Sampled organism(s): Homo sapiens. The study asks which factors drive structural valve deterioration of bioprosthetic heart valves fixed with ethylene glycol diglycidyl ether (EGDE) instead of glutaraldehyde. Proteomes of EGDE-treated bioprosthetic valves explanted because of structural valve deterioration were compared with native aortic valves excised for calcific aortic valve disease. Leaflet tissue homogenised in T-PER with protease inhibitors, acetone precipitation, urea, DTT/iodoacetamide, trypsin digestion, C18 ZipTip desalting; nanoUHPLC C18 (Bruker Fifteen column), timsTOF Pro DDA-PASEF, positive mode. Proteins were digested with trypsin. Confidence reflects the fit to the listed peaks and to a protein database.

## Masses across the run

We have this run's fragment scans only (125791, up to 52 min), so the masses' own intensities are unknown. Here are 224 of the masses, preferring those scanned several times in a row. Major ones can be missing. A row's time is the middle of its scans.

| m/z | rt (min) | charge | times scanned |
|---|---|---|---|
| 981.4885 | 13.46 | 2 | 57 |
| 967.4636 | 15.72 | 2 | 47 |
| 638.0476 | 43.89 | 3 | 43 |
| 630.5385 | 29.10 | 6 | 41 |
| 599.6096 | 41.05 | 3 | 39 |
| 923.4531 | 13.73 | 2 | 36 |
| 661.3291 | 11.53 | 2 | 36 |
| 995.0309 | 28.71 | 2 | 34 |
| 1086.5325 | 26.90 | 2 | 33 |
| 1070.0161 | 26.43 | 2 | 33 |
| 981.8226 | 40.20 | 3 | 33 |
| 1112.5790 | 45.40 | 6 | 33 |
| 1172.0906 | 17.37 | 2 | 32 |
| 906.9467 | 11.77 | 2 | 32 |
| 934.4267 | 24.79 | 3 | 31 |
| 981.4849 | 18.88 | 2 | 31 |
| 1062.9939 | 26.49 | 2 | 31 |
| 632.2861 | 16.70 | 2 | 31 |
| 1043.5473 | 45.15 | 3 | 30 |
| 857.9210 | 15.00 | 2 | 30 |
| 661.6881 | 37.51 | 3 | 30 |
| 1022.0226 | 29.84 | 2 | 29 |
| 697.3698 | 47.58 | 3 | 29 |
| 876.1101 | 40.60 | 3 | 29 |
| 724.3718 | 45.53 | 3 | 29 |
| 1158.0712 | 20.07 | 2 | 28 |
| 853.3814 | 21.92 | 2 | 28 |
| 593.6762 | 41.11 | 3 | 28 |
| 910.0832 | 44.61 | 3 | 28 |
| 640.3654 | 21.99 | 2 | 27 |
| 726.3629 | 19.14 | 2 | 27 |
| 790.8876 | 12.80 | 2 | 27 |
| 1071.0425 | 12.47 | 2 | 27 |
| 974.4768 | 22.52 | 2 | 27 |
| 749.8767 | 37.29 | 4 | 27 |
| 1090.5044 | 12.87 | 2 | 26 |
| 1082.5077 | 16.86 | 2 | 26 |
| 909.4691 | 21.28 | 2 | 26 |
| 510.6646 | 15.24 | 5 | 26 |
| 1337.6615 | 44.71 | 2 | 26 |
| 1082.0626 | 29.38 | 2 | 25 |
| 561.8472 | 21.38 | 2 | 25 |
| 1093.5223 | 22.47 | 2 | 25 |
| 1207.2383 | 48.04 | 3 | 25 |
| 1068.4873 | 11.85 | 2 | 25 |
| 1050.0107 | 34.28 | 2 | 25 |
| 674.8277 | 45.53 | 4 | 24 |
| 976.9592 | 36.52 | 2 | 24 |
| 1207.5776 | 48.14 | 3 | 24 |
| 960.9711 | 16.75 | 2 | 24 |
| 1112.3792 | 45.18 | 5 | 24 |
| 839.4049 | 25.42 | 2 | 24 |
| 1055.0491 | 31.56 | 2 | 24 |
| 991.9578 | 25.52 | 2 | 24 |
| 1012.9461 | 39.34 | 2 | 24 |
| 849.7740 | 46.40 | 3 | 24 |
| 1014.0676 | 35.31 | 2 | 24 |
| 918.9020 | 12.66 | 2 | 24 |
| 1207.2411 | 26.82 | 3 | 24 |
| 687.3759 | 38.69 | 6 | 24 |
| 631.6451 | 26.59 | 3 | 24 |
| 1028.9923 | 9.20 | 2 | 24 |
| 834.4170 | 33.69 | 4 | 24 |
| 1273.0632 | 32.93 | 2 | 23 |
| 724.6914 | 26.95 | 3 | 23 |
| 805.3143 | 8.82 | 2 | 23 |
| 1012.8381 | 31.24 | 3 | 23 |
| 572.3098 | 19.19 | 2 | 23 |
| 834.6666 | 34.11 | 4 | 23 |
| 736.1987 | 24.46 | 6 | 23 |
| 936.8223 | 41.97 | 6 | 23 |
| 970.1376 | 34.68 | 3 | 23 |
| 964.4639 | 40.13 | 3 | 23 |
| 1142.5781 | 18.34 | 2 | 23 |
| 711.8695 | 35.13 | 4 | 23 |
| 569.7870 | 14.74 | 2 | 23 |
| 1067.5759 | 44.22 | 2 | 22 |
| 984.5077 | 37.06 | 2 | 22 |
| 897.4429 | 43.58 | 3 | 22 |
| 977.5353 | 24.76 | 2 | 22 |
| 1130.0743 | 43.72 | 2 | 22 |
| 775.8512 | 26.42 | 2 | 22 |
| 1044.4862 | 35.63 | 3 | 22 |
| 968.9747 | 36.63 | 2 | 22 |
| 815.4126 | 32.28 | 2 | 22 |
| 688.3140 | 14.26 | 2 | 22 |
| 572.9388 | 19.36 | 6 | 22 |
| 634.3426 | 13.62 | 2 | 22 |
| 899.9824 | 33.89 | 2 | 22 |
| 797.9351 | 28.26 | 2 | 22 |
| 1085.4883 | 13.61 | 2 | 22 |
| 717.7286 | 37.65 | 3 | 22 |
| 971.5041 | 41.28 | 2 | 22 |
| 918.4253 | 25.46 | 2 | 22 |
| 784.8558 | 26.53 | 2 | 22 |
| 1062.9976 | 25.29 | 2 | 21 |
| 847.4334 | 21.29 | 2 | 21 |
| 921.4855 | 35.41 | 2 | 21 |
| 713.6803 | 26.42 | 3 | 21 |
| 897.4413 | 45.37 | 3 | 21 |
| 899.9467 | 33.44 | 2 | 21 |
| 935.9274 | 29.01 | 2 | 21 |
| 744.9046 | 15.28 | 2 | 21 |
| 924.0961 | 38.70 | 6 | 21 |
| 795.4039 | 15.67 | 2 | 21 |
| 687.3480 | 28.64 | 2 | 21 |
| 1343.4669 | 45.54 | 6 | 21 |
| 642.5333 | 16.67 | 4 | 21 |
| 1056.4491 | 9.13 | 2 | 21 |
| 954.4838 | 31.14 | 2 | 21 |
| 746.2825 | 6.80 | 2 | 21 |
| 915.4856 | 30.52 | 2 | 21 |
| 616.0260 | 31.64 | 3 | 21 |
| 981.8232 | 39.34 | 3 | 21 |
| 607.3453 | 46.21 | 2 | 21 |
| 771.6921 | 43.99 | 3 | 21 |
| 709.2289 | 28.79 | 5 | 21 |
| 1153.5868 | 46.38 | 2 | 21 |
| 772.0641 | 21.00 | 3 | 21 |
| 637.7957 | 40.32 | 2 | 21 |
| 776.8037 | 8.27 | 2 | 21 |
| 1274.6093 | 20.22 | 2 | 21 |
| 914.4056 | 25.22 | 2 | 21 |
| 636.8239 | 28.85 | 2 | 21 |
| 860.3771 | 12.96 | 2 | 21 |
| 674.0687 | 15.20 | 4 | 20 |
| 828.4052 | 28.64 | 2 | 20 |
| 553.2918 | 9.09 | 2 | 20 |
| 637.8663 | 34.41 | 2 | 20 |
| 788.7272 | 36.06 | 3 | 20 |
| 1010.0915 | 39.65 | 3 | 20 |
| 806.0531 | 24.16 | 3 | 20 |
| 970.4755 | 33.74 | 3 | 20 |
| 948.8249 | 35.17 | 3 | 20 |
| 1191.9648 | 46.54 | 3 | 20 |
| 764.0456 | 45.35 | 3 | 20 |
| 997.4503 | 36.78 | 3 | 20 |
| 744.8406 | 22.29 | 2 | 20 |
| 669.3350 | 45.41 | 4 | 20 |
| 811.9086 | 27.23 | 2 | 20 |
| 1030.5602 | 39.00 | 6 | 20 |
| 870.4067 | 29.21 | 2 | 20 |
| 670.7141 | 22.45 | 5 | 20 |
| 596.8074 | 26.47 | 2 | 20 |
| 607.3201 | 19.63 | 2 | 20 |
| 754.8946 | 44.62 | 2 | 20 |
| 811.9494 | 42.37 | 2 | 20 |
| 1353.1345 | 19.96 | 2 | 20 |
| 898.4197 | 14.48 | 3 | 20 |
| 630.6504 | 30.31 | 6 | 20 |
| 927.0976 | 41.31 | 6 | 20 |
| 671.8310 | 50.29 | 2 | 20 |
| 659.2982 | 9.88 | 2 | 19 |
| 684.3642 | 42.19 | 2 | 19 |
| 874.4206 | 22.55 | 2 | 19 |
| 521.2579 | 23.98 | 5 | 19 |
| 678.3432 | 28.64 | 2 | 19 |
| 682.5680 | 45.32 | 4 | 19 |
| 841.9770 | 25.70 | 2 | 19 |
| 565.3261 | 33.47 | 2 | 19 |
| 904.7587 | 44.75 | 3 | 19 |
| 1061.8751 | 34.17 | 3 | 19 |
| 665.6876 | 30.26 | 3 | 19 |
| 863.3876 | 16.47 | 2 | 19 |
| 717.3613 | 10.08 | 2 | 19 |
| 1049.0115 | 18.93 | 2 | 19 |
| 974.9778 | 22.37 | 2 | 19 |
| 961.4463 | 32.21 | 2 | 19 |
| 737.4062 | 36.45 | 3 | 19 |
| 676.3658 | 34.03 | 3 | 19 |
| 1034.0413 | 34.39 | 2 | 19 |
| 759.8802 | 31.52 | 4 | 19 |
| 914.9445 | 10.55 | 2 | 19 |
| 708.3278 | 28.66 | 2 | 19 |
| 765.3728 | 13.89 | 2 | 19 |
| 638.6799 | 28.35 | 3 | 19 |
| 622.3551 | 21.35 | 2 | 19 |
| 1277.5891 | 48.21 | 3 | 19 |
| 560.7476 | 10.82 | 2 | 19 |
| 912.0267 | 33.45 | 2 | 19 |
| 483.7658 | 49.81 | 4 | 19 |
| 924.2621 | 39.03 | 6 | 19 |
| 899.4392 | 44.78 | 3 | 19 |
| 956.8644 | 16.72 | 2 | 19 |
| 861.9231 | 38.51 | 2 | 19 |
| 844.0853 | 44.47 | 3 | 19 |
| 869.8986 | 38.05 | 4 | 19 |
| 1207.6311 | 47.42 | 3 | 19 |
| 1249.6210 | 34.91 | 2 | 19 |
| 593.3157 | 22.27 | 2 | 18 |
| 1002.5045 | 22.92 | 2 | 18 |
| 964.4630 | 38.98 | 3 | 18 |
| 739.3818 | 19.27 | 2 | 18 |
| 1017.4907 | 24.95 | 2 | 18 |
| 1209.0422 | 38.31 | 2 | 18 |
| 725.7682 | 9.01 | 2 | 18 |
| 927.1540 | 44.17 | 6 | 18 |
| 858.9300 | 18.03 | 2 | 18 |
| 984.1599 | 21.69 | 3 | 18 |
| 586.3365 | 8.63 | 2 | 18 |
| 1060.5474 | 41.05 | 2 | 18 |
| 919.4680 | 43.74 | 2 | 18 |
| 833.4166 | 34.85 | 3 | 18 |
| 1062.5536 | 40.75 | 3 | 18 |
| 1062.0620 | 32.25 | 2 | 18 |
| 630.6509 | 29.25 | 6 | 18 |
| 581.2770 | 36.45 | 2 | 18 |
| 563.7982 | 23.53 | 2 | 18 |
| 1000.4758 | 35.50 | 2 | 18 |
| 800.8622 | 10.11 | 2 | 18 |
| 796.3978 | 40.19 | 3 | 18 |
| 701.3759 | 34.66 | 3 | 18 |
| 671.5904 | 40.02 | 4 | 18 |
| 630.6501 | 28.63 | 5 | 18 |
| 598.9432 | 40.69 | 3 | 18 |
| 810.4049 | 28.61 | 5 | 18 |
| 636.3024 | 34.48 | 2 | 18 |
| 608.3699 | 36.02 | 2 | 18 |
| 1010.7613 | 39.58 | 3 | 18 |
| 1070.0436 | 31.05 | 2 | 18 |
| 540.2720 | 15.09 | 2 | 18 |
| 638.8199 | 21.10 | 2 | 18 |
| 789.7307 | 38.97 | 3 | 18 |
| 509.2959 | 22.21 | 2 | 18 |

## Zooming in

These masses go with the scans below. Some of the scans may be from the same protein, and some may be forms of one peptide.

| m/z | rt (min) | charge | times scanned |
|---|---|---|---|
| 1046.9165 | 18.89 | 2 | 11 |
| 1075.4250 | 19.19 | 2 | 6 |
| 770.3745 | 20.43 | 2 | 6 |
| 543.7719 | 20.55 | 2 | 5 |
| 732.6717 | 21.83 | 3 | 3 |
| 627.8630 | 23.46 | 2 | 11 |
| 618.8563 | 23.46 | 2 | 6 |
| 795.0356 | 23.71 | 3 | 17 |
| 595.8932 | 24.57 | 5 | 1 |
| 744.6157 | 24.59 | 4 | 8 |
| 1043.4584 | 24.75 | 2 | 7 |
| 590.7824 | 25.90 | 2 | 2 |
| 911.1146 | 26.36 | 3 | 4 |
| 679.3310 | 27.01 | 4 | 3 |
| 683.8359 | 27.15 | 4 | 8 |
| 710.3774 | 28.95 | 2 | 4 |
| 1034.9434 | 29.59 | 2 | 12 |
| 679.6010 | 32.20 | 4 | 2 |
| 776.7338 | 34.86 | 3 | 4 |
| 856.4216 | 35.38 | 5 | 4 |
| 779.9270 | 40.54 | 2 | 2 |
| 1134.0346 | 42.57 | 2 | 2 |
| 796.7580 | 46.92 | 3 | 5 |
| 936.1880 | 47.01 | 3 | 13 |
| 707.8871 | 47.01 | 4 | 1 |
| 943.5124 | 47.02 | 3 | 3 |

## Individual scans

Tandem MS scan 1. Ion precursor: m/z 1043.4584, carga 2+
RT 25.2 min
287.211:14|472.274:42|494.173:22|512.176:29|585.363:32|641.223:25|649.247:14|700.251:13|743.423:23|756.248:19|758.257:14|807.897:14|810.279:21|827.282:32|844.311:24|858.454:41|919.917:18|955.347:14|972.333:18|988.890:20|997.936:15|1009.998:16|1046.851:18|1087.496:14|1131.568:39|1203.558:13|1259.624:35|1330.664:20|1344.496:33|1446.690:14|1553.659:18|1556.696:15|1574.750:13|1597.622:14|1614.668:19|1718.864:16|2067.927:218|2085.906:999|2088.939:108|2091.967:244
Peptide: C[Carbamidomethyl]SYTEDAQC[Carbamidomethyl]IDGTIEVPK (confidence 0.99)
Source protein: Beta-2-glycoprotein 1 (APOH, P02749)
What each peak is:
m/z 472.274: y4
m/z 585.363: y5
m/z 743.423: y7
m/z 858.454: y8
m/z 1131.568: y10
m/z 1259.624: y11
m/z 1330.664: y12
m/z 1574.750: y14
m/z 919.917: y16^2
m/z 512.176: b4
m/z 641.223: b5
m/z 756.248: b6
m/z 827.282: b7
m/z 955.347: b8
m/z 1614.668: b14
m/z 1556.696: y14-18
m/z 494.173: b4-18
m/z 1597.622: b14-17
m/z 2085.906: prec

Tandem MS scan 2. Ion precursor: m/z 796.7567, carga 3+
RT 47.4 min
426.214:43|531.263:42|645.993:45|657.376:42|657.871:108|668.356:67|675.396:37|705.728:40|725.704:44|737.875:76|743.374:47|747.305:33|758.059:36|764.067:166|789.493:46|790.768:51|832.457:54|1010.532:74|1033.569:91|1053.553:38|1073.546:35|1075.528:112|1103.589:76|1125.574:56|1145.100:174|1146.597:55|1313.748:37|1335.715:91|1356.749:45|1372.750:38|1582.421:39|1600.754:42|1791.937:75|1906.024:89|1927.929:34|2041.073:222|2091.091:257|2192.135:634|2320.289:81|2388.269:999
Peptide: VPTADLEDVLPLAEDITNILSK with a sodium ion in place of a proton (+21.982 Da); the site is not settled (confidence 0.40); else something else (confidence 0.60)
Source protein: Vitamin D-binding protein (GC, P02774), if the peptide is right
What each peak is:
m/z 675.396: y6
m/z 1125.574: y10
m/z 1335.715: y12
m/z 668.356: y12^2
m/z 1791.937: y16
m/z 1010.532: y18^2
m/z 2091.091: y19
m/z 2192.135: y20
m/z 1145.100: y21^2
m/z 1053.553: b10
m/z 1600.754: b15
m/z 2388.269: prec

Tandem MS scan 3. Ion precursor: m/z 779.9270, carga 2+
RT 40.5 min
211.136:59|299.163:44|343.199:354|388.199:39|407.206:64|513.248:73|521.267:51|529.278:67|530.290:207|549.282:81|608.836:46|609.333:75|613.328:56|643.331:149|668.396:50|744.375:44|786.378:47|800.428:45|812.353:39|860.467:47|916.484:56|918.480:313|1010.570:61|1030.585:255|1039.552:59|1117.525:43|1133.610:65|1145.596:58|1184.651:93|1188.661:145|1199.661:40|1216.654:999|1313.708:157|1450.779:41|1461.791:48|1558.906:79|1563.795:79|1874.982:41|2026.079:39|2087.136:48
Peptide: KFIC[Carbamidomethyl]PLTGLWPIN (confidence 0.99)
Source protein: Beta-2-glycoprotein 1 (APOH, P02749)
What each peak is:
m/z 343.199: y3
m/z 529.278: y4
m/z 800.428: y7
m/z 1010.570: y9
m/z 549.282: b4
m/z 860.467: b7
m/z 1030.585: b9
m/z 1216.654: b10
m/z 608.836: b10^2
m/z 1313.708: b11
m/z 1188.661: a10

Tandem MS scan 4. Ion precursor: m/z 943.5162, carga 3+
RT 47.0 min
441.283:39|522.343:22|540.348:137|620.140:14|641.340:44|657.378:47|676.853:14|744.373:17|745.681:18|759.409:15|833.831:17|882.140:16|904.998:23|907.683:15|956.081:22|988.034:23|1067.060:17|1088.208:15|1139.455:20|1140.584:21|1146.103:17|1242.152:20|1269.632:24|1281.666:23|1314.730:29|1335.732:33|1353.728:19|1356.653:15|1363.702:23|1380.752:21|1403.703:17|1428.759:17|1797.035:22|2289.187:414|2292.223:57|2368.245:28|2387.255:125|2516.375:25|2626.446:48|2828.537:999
Peptide: none found

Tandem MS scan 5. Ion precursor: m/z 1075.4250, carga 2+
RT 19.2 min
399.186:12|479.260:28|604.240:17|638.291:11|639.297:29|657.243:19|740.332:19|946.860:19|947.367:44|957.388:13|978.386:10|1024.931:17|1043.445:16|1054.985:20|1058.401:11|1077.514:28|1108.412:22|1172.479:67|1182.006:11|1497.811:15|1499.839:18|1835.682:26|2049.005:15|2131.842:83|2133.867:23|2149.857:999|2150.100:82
Peptide: [Carbamidomethyl]-SLGEC[Carbamidomethyl]C[Carbamidomethyl]DVEDSTTC[Carbamidomethyl]FNAK (confidence 0.35); else something else (confidence 0.65)
Source protein: Vitamin D-binding protein (GC, P02774), if the peptide is right
What each peak is:
m/z 479.260: y4
m/z 639.297: y5
m/z 740.332: y6
m/z 1043.445: y9
m/z 1172.479: y10
m/z 1835.682: y15
m/z 946.860: y16^2
m/z 604.240: b5

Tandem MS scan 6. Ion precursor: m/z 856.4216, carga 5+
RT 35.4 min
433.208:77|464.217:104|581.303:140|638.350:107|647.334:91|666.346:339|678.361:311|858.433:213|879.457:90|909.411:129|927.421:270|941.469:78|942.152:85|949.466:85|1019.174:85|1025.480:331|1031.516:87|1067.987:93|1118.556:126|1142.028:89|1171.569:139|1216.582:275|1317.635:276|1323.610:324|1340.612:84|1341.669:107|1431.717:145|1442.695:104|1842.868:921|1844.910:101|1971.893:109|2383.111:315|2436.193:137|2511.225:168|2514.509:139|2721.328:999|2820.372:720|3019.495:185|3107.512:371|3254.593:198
Peptide: TC[Carbamidomethyl]PKPDDLPFSTVVPLKTFYEPGEEITYSC[Carbamidomethyl]KPGYVSR (confidence 0.90)
Source protein: Beta-2-glycoprotein 1 (APOH, P02749)
What each peak is:
m/z 581.303: y5
m/z 678.361: y6
m/z 1216.582: y10
m/z 1317.635: y11
m/z 1842.868: y16
m/z 1971.893: y17
m/z 1067.987: y18^2
m/z 2383.111: y20
m/z 2511.225: y21
m/z 2721.328: y23
m/z 2820.372: y24
m/z 3107.512: y27
m/z 3254.593: y28
m/z 927.421: b8
m/z 464.217: b8^2
m/z 666.346: b18^3
m/z 2436.193: b21
m/z 949.466: y8-17
m/z 909.411: b8-18
m/z 433.208: internal PFST

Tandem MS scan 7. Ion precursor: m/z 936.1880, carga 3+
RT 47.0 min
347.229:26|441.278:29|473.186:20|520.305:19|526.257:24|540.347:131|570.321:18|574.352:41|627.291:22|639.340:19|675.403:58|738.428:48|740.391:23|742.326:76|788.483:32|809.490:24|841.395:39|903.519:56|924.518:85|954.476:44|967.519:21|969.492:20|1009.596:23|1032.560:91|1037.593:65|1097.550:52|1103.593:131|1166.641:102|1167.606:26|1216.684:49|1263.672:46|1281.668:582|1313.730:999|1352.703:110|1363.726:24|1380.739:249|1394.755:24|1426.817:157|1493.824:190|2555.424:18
Peptide: LAQKVPTADLEDVLPLAEDITNILSK (confidence 0.99)
Source protein: Vitamin D-binding protein (GC, P02774)
What each peak is:
m/z 347.229: y3
m/z 574.352: y5
m/z 675.403: y6
m/z 788.483: y7
m/z 903.519: y8
m/z 1032.560: y9
m/z 1103.593: y10
m/z 1216.684: y11
m/z 1313.730: y12
m/z 1426.817: y13
m/z 441.278: b4
m/z 540.347: b5
m/z 809.490: b8
m/z 924.518: b9
m/z 1037.593: b10
m/z 1166.641: b11
m/z 1281.668: b12
m/z 1380.739: b13
m/z 1493.824: b14
m/z 1263.672: b12-18
m/z 1363.726: b13-17
m/z 2555.424: b24-18
m/z 473.186: internal DLED

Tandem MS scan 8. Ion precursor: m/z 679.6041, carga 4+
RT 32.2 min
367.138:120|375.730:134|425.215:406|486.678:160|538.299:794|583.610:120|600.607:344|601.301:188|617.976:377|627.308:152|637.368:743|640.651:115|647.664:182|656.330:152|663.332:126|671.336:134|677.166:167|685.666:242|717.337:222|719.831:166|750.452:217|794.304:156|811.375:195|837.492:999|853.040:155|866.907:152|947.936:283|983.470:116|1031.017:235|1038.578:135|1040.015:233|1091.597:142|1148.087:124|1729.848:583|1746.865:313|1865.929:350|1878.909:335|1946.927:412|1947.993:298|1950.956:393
Peptide: VC[Carbamidomethyl]KEFSHLGKEDFTSLSLVLYSR (confidence 0.60); else something else (confidence 0.40)
Source protein: Vitamin D-binding protein (GC, P02774), if the peptide is right
What each peak is:
m/z 425.215: y3
m/z 538.299: y4
m/z 637.368: y5
m/z 750.452: y6
m/z 375.730: y6^2
m/z 837.492: y7
m/z 1878.909: b16
m/z 983.470: b17^2
m/z 1040.015: b18^2
m/z 1031.017: b18-18^2

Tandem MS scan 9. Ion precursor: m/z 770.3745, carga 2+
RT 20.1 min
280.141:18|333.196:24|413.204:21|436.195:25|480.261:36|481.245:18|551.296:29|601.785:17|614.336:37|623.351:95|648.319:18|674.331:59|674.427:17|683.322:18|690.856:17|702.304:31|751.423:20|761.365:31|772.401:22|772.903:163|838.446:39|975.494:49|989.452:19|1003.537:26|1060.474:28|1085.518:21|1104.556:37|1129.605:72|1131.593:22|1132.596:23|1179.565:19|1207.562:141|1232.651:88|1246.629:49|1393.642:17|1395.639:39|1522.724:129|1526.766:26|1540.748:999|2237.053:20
Peptide: C[Carbamidomethyl]FKEHSSLAFWK (confidence 0.99)
Source protein: Beta-2-glycoprotein 1 (APOH, P02749)
What each peak is:
m/z 333.196: y2
m/z 480.261: y3
m/z 551.296: y4
m/z 751.423: y6
m/z 838.446: y7
m/z 975.494: y8
m/z 1104.556: y9
m/z 1232.651: y10
m/z 436.195: b3
m/z 702.304: b5
m/z 989.452: b8
m/z 1060.474: b9
m/z 1207.562: b10
m/z 1393.642: b11
m/z 1179.565: a10
m/z 761.365: prec-18^2

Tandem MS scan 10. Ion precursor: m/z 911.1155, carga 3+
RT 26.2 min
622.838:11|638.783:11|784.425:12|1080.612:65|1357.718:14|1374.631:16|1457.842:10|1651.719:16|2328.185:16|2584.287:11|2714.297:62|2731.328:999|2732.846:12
Peptide: C[Carbamidomethyl]PFPSRPDNGFVNYPAKPTLYYK (confidence 0.60); else something else (confidence 0.40)
Source protein: Beta-2-glycoprotein 1 (APOH, P02749), if the peptide is right
What each peak is:
m/z 784.425: y6
m/z 1080.612: y9
m/z 1357.718: y11
m/z 1374.631: b12
m/z 2731.328: prec

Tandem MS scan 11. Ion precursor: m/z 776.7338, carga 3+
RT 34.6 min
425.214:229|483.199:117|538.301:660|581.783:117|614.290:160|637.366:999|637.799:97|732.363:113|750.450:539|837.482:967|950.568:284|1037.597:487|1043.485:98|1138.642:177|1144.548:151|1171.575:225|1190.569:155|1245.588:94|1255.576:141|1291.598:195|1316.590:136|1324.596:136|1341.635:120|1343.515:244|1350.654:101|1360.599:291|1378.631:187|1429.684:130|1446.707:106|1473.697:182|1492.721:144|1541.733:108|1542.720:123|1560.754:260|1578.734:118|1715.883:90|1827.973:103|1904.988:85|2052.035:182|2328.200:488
Peptide: EFSHLGKEDFTSLSLVLYSR (confidence 0.99)
Source protein: Vitamin D-binding protein (GC, P02774)
What each peak is:
m/z 425.214: y3
m/z 538.301: y4
m/z 637.366: y5
m/z 750.450: y6
m/z 837.482: y7
m/z 950.568: y8
m/z 1037.597: y9
m/z 1138.642: y10
m/z 1827.973: y16
m/z 614.290: b5
m/z 1043.485: b9
m/z 1190.569: b10
m/z 1291.598: b11
m/z 1378.631: b12
m/z 1578.734: b14
m/z 483.199: b4-18
m/z 637.799: b11-17^2
m/z 1360.599: b12-18
m/z 1473.697: b13-18
m/z 1560.754: b14-18

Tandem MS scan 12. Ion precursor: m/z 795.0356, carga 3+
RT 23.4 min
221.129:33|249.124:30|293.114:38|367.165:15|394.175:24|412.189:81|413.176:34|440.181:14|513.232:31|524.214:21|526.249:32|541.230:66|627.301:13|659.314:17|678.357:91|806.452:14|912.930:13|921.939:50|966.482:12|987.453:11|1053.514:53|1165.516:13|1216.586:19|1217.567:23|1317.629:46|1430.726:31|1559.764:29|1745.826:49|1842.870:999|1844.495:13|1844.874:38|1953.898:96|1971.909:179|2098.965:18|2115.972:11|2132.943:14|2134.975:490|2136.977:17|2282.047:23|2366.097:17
Relative to scan 6, this peptide measures about 1894.99 Da lighter. Shared peaks include that scan's y6, y10, y11, y16 and y17.
Peptide: TFYEPGEEITYSC[Carbamidomethyl]KPGYVSR (confidence 0.99)
Source protein: Beta-2-glycoprotein 1 (APOH, P02749)
What each peak is:
m/z 678.357: y6
m/z 806.452: y7
m/z 966.482: y8
m/z 1053.514: y9
m/z 1216.586: y10
m/z 1317.629: y11
m/z 659.314: y11^2
m/z 1430.726: y12
m/z 1559.764: y13
m/z 1745.826: y15
m/z 1842.870: y16
m/z 921.939: y16^2
m/z 1971.909: y17
m/z 2134.975: y18
m/z 2282.047: y19
m/z 249.124: b2
m/z 412.189: b3
m/z 541.230: b4
m/z 912.930: y16-18^2
m/z 1953.898: y17-18
m/z 394.175: b3-18
m/z 221.129: a2
m/z 513.232: a4
m/z 293.114: internal YE
m/z 440.181: internal FYE
m/z 526.249: internal PGEEI
m/z 627.301: internal PGEEIT

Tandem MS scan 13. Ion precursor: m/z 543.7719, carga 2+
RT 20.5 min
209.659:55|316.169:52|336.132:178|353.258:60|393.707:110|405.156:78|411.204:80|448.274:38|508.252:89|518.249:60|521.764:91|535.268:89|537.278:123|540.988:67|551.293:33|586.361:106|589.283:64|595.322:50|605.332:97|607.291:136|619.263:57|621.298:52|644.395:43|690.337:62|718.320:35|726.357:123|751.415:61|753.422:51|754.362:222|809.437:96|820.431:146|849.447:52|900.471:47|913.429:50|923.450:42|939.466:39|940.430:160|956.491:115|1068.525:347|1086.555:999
Compared with scan 9, this peptide measures about 453.21 Da lighter. Recurring here: scan 9's y4 and y6. Moved by the same mass: that scan's b10 to 754.362 (b7 here), b11 to 940.430 (b8 here).
Peptide: EHS[Dehydrated]SLAFWK (confidence 0.80); else E[Dehydrated]HSSLAFWK (confidence 0.05); else something else (confidence 0.15)
The fragments leave the site open.
Source protein: Beta-2-glycoprotein 1 (APOH, P02749)
What each peak is (top candidate):
m/z 551.293: y4
m/z 751.415: y6
m/z 820.431: y7
m/z 336.132: b3
m/z 607.291: b6
m/z 754.362: b7
m/z 940.430: b8
m/z 316.169: y2-17
m/z 939.466: y8-18
m/z 405.156: b4-18
m/z 589.283: b6-18
m/z 726.357: a7
m/z 535.268: prec-17^2

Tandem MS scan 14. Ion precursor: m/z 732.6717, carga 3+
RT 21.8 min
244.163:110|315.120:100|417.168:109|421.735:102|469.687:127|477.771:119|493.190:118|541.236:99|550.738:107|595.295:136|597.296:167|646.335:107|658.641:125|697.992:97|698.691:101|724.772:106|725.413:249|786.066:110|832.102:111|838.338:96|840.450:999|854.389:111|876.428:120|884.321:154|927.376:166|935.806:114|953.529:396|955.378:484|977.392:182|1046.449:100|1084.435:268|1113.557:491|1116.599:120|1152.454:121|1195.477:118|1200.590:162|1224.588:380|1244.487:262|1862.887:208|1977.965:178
Peptide: KC[Carbamidomethyl]SYTEDAQC[Carbamidomethyl]IDGT[Dehydrated]IEVPK (confidence 0.20); else KC[Carbamidomethyl]SYTEDAQC[Carbamidomethyl]IDGTIE[Dehydrated]VPK (confidence 0.15); else something else (confidence 0.65)
The fragments leave the site open.
Source protein: Beta-2-glycoprotein 1 (APOH, P02749), if the peptide is right
What each peak is (top candidate):
m/z 244.163: y2
m/z 725.413: y7
m/z 840.450: y8
m/z 953.529: y9
m/z 1113.557: y10
m/z 955.378: b8
m/z 927.376: b16^2
m/z 1224.588: y11-17
m/z 469.687: b8-17^2

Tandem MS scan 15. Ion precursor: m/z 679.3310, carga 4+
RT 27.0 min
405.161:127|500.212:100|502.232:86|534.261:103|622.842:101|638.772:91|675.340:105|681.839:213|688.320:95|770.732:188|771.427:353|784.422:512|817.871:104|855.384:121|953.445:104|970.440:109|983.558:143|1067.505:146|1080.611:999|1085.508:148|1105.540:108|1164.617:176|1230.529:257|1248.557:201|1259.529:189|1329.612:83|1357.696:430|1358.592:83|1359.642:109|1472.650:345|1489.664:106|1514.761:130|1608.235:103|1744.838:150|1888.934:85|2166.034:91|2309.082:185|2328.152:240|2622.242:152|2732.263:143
Peptide: unknown

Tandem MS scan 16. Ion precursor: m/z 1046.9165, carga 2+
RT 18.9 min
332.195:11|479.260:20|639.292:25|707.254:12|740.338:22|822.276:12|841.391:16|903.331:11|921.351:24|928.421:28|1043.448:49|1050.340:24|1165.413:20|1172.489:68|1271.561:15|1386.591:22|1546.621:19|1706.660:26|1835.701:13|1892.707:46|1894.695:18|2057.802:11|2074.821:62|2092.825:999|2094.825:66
Peptide: SLGEC[Carbamidomethyl]C[Carbamidomethyl]DVEDSTTC[Carbamidomethyl]FNAK (confidence 0.99)
Source protein: Vitamin D-binding protein (GC, P02774)
What each peak is:
m/z 332.195: y3
m/z 479.260: y4
m/z 639.292: y5
m/z 740.338: y6
m/z 841.391: y7
m/z 928.421: y8
m/z 1043.448: y9
m/z 1172.489: y10
m/z 1271.561: y11
m/z 1386.591: y12
m/z 1546.621: y13
m/z 1706.660: y14
m/z 1835.701: y15
m/z 1892.707: y16
m/z 707.254: b6
m/z 822.276: b7
m/z 921.351: b8
m/z 1165.413: b10
m/z 903.331: b8-18
m/z 2092.825: prec

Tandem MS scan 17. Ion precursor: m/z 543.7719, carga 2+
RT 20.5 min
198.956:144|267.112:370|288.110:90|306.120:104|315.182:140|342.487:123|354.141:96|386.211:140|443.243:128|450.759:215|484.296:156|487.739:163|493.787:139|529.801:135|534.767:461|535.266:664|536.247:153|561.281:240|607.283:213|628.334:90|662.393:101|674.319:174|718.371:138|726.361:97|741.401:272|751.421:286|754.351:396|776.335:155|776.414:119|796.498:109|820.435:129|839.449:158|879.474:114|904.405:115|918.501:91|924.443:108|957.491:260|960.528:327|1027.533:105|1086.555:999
Peptide: EHSS[Dehydrated]LAFWK (confidence 0.40); else EHS[Dehydrated]SLAFWK (confidence 0.20); else something else (confidence 0.40)
The fragments leave the site open.
Source protein: Beta-2-glycoprotein 1 (APOH, P02749), if the peptide is right
What each peak is (top candidate):
m/z 820.435: y7
m/z 957.491: y8
m/z 267.112: b2
m/z 354.141: b3
m/z 536.247: b5
m/z 607.283: b6
m/z 754.351: b7
m/z 315.182: y2-18
m/z 726.361: a7
m/z 534.767: prec-18^2

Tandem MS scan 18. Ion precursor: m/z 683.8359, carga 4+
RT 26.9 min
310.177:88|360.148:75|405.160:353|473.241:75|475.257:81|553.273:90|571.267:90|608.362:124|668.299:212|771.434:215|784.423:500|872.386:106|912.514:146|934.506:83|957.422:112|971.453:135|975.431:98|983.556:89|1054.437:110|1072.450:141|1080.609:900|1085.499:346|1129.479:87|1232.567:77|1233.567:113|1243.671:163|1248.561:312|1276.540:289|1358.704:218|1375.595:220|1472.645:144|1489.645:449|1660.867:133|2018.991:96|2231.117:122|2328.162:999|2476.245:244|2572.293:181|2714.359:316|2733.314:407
Peptide: C[Carbamidomethyl]PFPSRPDN[Deamidated]GFVNYPAKPTLYYK (confidence 0.98)
Source protein: Beta-2-glycoprotein 1 (APOH, P02749)
What each peak is:
m/z 310.177: y2
m/z 473.241: y3
m/z 784.423: y6
m/z 912.514: y7
m/z 983.556: y8
m/z 1080.609: y9
m/z 1243.671: y10
m/z 1660.867: y14
m/z 2231.117: y19
m/z 2328.162: y20
m/z 2572.293: y22
m/z 405.160: b3
m/z 957.422: b8
m/z 1072.450: b9
m/z 1129.479: b10
m/z 1276.540: b11
m/z 1375.595: b12
m/z 1489.645: b13
m/z 1054.437: b9-18
m/z 1472.645: b13-17
m/z 475.257: internal PTLY
m/z 553.273: internal PSRPD
m/z 668.299: internal PSRPDN[Deamidated]

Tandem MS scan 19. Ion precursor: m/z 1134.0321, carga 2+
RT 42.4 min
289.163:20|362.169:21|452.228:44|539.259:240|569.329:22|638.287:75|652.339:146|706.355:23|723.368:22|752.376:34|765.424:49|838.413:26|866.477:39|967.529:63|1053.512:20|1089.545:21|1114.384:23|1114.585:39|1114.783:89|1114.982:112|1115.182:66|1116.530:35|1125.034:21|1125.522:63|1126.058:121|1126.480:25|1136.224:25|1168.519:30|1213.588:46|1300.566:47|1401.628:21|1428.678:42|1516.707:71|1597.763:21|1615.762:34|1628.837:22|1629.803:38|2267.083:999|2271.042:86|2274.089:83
Peptide: VFDFELSSQ[Deamidated]DMTTLLSYNR (confidence 0.60); else VFDFELSSQDMTTLLSYNR as its M+1 isotope (confidence 0.25); else something else (confidence 0.15)
Deamidation and a 13C precursor both add about 1 Da.
Source protein: Aldo-keto reductase family 1 member B1 (AKR1B1, P15121)
What each peak is (top candidate):
m/z 289.163: y2
m/z 452.228: y3
m/z 539.259: y4
m/z 652.339: y5
m/z 765.424: y6
m/z 866.477: y7
m/z 967.529: y8
m/z 1213.588: y10
m/z 1516.707: y13
m/z 1629.803: y14
m/z 362.169: b3
m/z 638.287: b5
m/z 838.413: b7
m/z 1300.566: b11
m/z 1125.034: prec-18^2
m/z 1125.522: prec-17^2

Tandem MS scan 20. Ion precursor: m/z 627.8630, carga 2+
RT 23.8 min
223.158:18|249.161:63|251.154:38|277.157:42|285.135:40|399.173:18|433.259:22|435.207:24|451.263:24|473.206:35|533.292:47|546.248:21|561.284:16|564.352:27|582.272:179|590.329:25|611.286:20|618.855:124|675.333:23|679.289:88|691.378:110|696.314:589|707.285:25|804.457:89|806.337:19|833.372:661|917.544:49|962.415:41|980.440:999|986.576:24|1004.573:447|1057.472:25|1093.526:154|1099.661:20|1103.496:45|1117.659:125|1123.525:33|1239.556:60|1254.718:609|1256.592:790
Peptide: HLSLLTTLSNR (confidence 0.99)
Source protein: Vitamin D-binding protein (GC, P02774)
What each peak is:
m/z 590.329: y5
m/z 691.378: y6
m/z 804.457: y7
m/z 917.544: y8
m/z 1004.573: y9
m/z 1117.659: y10
m/z 251.154: b2
m/z 451.263: b4
m/z 564.352: b5
m/z 986.576: y9-18
m/z 1099.661: y10-18
m/z 433.259: b4-18
m/z 223.158: a2
m/z 618.855: prec-18^2
m/z 1254.718: prec
Likely also present: YIFHNFMER [z=2] - b2 277.157, b4 561.284, y4 582.272, y5 696.314, y6 833.372, y7 980.440, y8 1093.526

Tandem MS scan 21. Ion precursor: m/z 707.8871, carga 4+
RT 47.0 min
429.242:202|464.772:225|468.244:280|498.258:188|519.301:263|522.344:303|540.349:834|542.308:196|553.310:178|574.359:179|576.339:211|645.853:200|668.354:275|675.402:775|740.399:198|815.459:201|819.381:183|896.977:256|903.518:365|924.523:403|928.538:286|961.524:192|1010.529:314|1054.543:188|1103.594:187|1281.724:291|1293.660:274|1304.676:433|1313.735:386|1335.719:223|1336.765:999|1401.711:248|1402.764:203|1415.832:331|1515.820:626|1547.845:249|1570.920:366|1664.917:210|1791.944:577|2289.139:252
Peptide: LAQKVPTADLEDVLPLAEDITNILSK with a sodium ion in place of a proton (+21.982 Da) (unlocalised) (confidence 0.40); else something else (confidence 0.60)
Source protein: Vitamin D-binding protein (GC, P02774), if the peptide is right
What each peak is:
m/z 574.359: y5
m/z 675.402: y6
m/z 903.518: y8
m/z 1103.594: y10
m/z 1313.735: y12
m/z 1791.944: y16
m/z 1010.529: y18^2
m/z 2289.139: y21
m/z 540.349: b5
m/z 924.523: b9
m/z 519.301: b10^2
m/z 1515.820: b14
m/z 522.344: b5-18
m/z 498.258: internal PTADL

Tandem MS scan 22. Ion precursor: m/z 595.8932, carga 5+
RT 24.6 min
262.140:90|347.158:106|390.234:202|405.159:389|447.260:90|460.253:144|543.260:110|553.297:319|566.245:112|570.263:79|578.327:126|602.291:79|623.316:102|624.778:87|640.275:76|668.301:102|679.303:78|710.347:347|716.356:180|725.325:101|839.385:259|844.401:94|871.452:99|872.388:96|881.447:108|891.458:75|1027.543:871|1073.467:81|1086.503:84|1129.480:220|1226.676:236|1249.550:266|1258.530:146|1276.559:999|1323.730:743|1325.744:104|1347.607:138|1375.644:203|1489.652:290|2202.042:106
Compared with scan 18, the neutral mass is about 243.12 Da heavier. Shared peaks include that scan's b3, b10 and b13. Moved by the same mass: scan 18's y2 to 553.297 (y4 here), y3 to 716.356 (y5 here), y6 to 1027.543 (y8 here), y8 to 1226.676 (y10 here), y9 to 1323.730 (y11 here).
Peptide: C[Carbamidomethyl]PFPSRPDN[Deamidated]GFVNYPAKPTLYYKDK (confidence 0.90)
Source protein: Beta-2-glycoprotein 1 (APOH, P02749)
What each peak is:
m/z 262.140: y2
m/z 390.234: y3
m/z 553.297: y4
m/z 716.356: y5
m/z 1027.543: y8
m/z 578.327: y9^2
m/z 1226.676: y10
m/z 1323.730: y11
m/z 405.159: b3
m/z 1129.480: b10
m/z 1489.652: b13
m/z 1258.530: b11-18
m/z 679.303: b12-18^2
m/z 460.253: internal YPAK
m/z 668.301: internal PSRPDN[Deamidated]

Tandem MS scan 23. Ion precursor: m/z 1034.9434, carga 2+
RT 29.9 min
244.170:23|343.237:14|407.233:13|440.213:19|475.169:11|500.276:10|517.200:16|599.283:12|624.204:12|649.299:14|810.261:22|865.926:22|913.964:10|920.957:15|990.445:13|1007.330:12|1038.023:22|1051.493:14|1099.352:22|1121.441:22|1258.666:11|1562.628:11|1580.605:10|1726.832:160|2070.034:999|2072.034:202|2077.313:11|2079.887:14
Peptide: unidentified

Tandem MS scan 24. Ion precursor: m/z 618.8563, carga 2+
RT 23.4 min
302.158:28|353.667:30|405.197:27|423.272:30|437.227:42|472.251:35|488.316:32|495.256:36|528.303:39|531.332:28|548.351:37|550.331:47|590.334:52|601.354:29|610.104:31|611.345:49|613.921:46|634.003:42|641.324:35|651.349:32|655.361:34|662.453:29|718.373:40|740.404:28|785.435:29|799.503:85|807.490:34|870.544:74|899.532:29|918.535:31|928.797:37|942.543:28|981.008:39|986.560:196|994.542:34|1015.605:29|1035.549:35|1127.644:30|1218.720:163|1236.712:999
Peptide: HLSLLT[Dehydrated]TLSNR (confidence 0.30); else something else (confidence 0.70)
Source protein: Vitamin D-binding protein (GC, P02774), if the peptide is right
What each peak is:
m/z 590.334: y5
m/z 899.532: y8
m/z 986.560: y9
m/z 550.331: y10^2
m/z 472.251: y4-17
m/z 655.361: y6-18
m/z 1236.712: prec

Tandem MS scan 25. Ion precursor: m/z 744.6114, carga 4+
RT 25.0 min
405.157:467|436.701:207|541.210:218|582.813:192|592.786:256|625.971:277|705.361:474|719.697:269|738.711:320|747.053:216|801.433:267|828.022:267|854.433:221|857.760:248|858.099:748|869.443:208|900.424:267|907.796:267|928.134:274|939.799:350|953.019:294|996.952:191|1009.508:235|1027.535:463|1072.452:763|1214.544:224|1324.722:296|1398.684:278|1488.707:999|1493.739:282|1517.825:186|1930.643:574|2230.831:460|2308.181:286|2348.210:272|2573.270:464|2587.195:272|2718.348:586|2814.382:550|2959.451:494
Peptide: C[Carbamidomethyl]PFPSRPDN[Deamidated]GFVNYPAKPTLYYKDK (confidence 0.40); else something else (confidence 0.60)
Source protein: Beta-2-glycoprotein 1 (APOH, P02749), if the peptide is right
What each peak is:
m/z 1027.535: y8
m/z 857.760: y22^3
m/z 2718.348: y23
m/z 405.157: b3
m/z 1072.452: b9

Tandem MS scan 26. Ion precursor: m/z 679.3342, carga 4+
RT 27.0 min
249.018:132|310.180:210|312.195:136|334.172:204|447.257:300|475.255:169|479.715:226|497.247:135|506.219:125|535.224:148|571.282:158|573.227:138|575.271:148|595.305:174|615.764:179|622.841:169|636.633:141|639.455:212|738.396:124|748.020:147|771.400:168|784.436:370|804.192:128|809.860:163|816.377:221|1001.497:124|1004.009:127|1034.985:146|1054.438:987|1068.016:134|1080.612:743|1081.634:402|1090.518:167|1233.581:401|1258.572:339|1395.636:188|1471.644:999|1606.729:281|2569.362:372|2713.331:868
Peptide: C[Carbamidomethyl]PFPSRPDN[Ammonia-loss]GFVNYPAKPTLYYK (confidence 0.30); else C[Carbamidomethyl]PFPSRPDNGFVN[Ammonia-loss]YPAKPTLYYK (confidence 0.05); else something else (confidence 0.65)
The fragments leave the site open.
Source protein: Beta-2-glycoprotein 1 (APOH, P02749), if the peptide is right
What each peak is (top candidate):
m/z 310.180: y2
m/z 784.436: y6
m/z 1080.612: y9
m/z 1054.438: b9
m/z 1471.644: b13
m/z 748.020: b20^3
m/z 312.195: internal PTL
m/z 475.255: internal PTLY

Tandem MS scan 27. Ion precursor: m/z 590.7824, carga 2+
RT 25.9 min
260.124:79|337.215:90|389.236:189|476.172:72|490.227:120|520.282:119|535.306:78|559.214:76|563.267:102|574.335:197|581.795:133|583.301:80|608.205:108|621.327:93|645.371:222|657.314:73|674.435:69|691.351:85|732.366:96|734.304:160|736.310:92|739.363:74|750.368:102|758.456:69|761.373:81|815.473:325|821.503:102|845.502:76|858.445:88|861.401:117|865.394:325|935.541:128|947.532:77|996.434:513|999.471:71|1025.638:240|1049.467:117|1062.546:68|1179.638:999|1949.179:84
Peptide: ALMDETMKEL (confidence 0.99)
Source protein: Apolipoprotein E (APOE, P02649)
What each peak is:
m/z 389.236: y3
m/z 520.282: y4
m/z 621.327: y5
m/z 750.368: y6
m/z 865.394: y7
m/z 996.434: y8
m/z 1049.467: b9
m/z 732.366: y6-18

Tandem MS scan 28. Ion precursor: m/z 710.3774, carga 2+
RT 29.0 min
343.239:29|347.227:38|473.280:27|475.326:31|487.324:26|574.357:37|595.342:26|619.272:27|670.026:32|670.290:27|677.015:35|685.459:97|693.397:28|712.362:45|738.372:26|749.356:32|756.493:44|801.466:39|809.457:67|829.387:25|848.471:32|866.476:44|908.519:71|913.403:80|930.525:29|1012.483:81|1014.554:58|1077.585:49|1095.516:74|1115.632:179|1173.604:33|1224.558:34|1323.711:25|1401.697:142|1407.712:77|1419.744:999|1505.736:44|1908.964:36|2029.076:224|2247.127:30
Peptide: PSGTFEQVSQLVK (confidence 0.90)
Source protein: Vitamin D-binding protein (GC, P02774)
What each peak is:
m/z 487.324: y4
m/z 574.357: y5
m/z 930.525: y8
m/z 1077.585: y9
m/z 619.272: b6
m/z 1419.744: prec

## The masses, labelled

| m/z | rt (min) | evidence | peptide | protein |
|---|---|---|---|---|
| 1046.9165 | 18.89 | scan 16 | SLGEC[Carbamidomethyl]C[Carbamidomethyl]DVEDSTTC[Carbamidomethyl]FNAK | GC |
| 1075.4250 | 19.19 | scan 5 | [Carbamidomethyl]-SLGEC[Carbamidomethyl]C[Carbamidomethyl]DVEDSTTC[Carbamidomethyl]FNAK (only a guess) | GC, if the peptide is right |
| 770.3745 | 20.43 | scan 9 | C[Carbamidomethyl]FKEHSSLAFWK | APOH |
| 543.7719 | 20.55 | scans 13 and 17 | EHS[Dehydrated]SLAFWK (site uncertain) | APOH |
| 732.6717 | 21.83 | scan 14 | KC[Carbamidomethyl]SYTEDAQC[Carbamidomethyl]IDGT[Dehydrated]IEVPK (only a guess) | APOH, if the peptide is right |
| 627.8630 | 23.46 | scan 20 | HLSLLTTLSNR | GC |
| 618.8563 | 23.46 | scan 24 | HLSLLT[Dehydrated]TLSNR (only a guess) | GC, if the peptide is right |
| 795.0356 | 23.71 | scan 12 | TFYEPGEEITYSC[Carbamidomethyl]KPGYVSR | APOH |
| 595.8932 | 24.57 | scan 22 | C[Carbamidomethyl]PFPSRPDN[Deamidated]GFVNYPAKPTLYYKDK | APOH |
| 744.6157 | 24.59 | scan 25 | C[Carbamidomethyl]PFPSRPDN[Deamidated]GFVNYPAKPTLYYKDK (only a guess) | APOH, if the peptide is right |
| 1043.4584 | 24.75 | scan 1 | C[Carbamidomethyl]SYTEDAQC[Carbamidomethyl]IDGTIEVPK | APOH |
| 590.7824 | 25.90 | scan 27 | ALMDETMKEL | APOE |
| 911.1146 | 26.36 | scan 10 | C[Carbamidomethyl]PFPSRPDNGFVNYPAKPTLYYK (uncertain) | APOH, if the peptide is right |
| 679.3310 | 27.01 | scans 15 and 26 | C[Carbamidomethyl]PFPSRPDN[Ammonia-loss]GFVNYPAKPTLYYK (only a guess) | APOH, if the peptide is right |
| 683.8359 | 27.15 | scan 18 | C[Carbamidomethyl]PFPSRPDN[Deamidated]GFVNYPAKPTLYYK | APOH |
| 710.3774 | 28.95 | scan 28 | PSGTFEQVSQLVK | GC |
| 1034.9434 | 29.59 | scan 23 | unknown | - |
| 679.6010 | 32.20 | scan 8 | VC[Carbamidomethyl]KEFSHLGKEDFTSLSLVLYSR (uncertain) | GC, if the peptide is right |
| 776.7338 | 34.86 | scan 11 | EFSHLGKEDFTSLSLVLYSR | GC |
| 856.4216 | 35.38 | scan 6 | TC[Carbamidomethyl]PKPDDLPFSTVVPLKTFYEPGEEITYSC[Carbamidomethyl]KPGYVSR | APOH |
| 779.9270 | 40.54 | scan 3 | KFIC[Carbamidomethyl]PLTGLWPIN | APOH |
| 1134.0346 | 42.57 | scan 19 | VFDFELSSQ[Deamidated]DMTTLLSYNR (uncertain) | AKR1B1 |
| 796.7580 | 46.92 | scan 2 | VPTADLEDVLPLAEDITNILSK with a sodium ion in place of a proton (+21.982 Da); the site is not settled (only a guess) | GC, if the peptide is right |
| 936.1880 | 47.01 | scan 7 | LAQKVPTADLEDVLPLAEDITNILSK | GC |
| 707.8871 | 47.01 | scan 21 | LAQKVPTADLEDVLPLAEDITNILSK, carrying a sodium ion in place of a proton (+21.982 Da) at an undetermined site (only a guess) | GC, if the peptide is right |
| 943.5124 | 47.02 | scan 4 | unknown | - |

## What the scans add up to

- Scans 1, 3, 6, 9, 12, 13, 18 and 22: 8 peptides of Beta-2-glycoprotein 1 (APOH, P02749). These scans cover residues 22-58, 63-75, 205-229 and 307-336 of its 345 residues. Scans 10, 14, 17, 25 and 26 may belong here too.
- Scans 7, 11, 16, 20 and 28: 5 peptides of Vitamin D-binding protein (GC, P02774). These scans cover residues 31-50, 53-65, 208-218, 239-264 and 371-388 of its 474 residues. Scans 2, 5, 8, 21 and 24 may belong here too.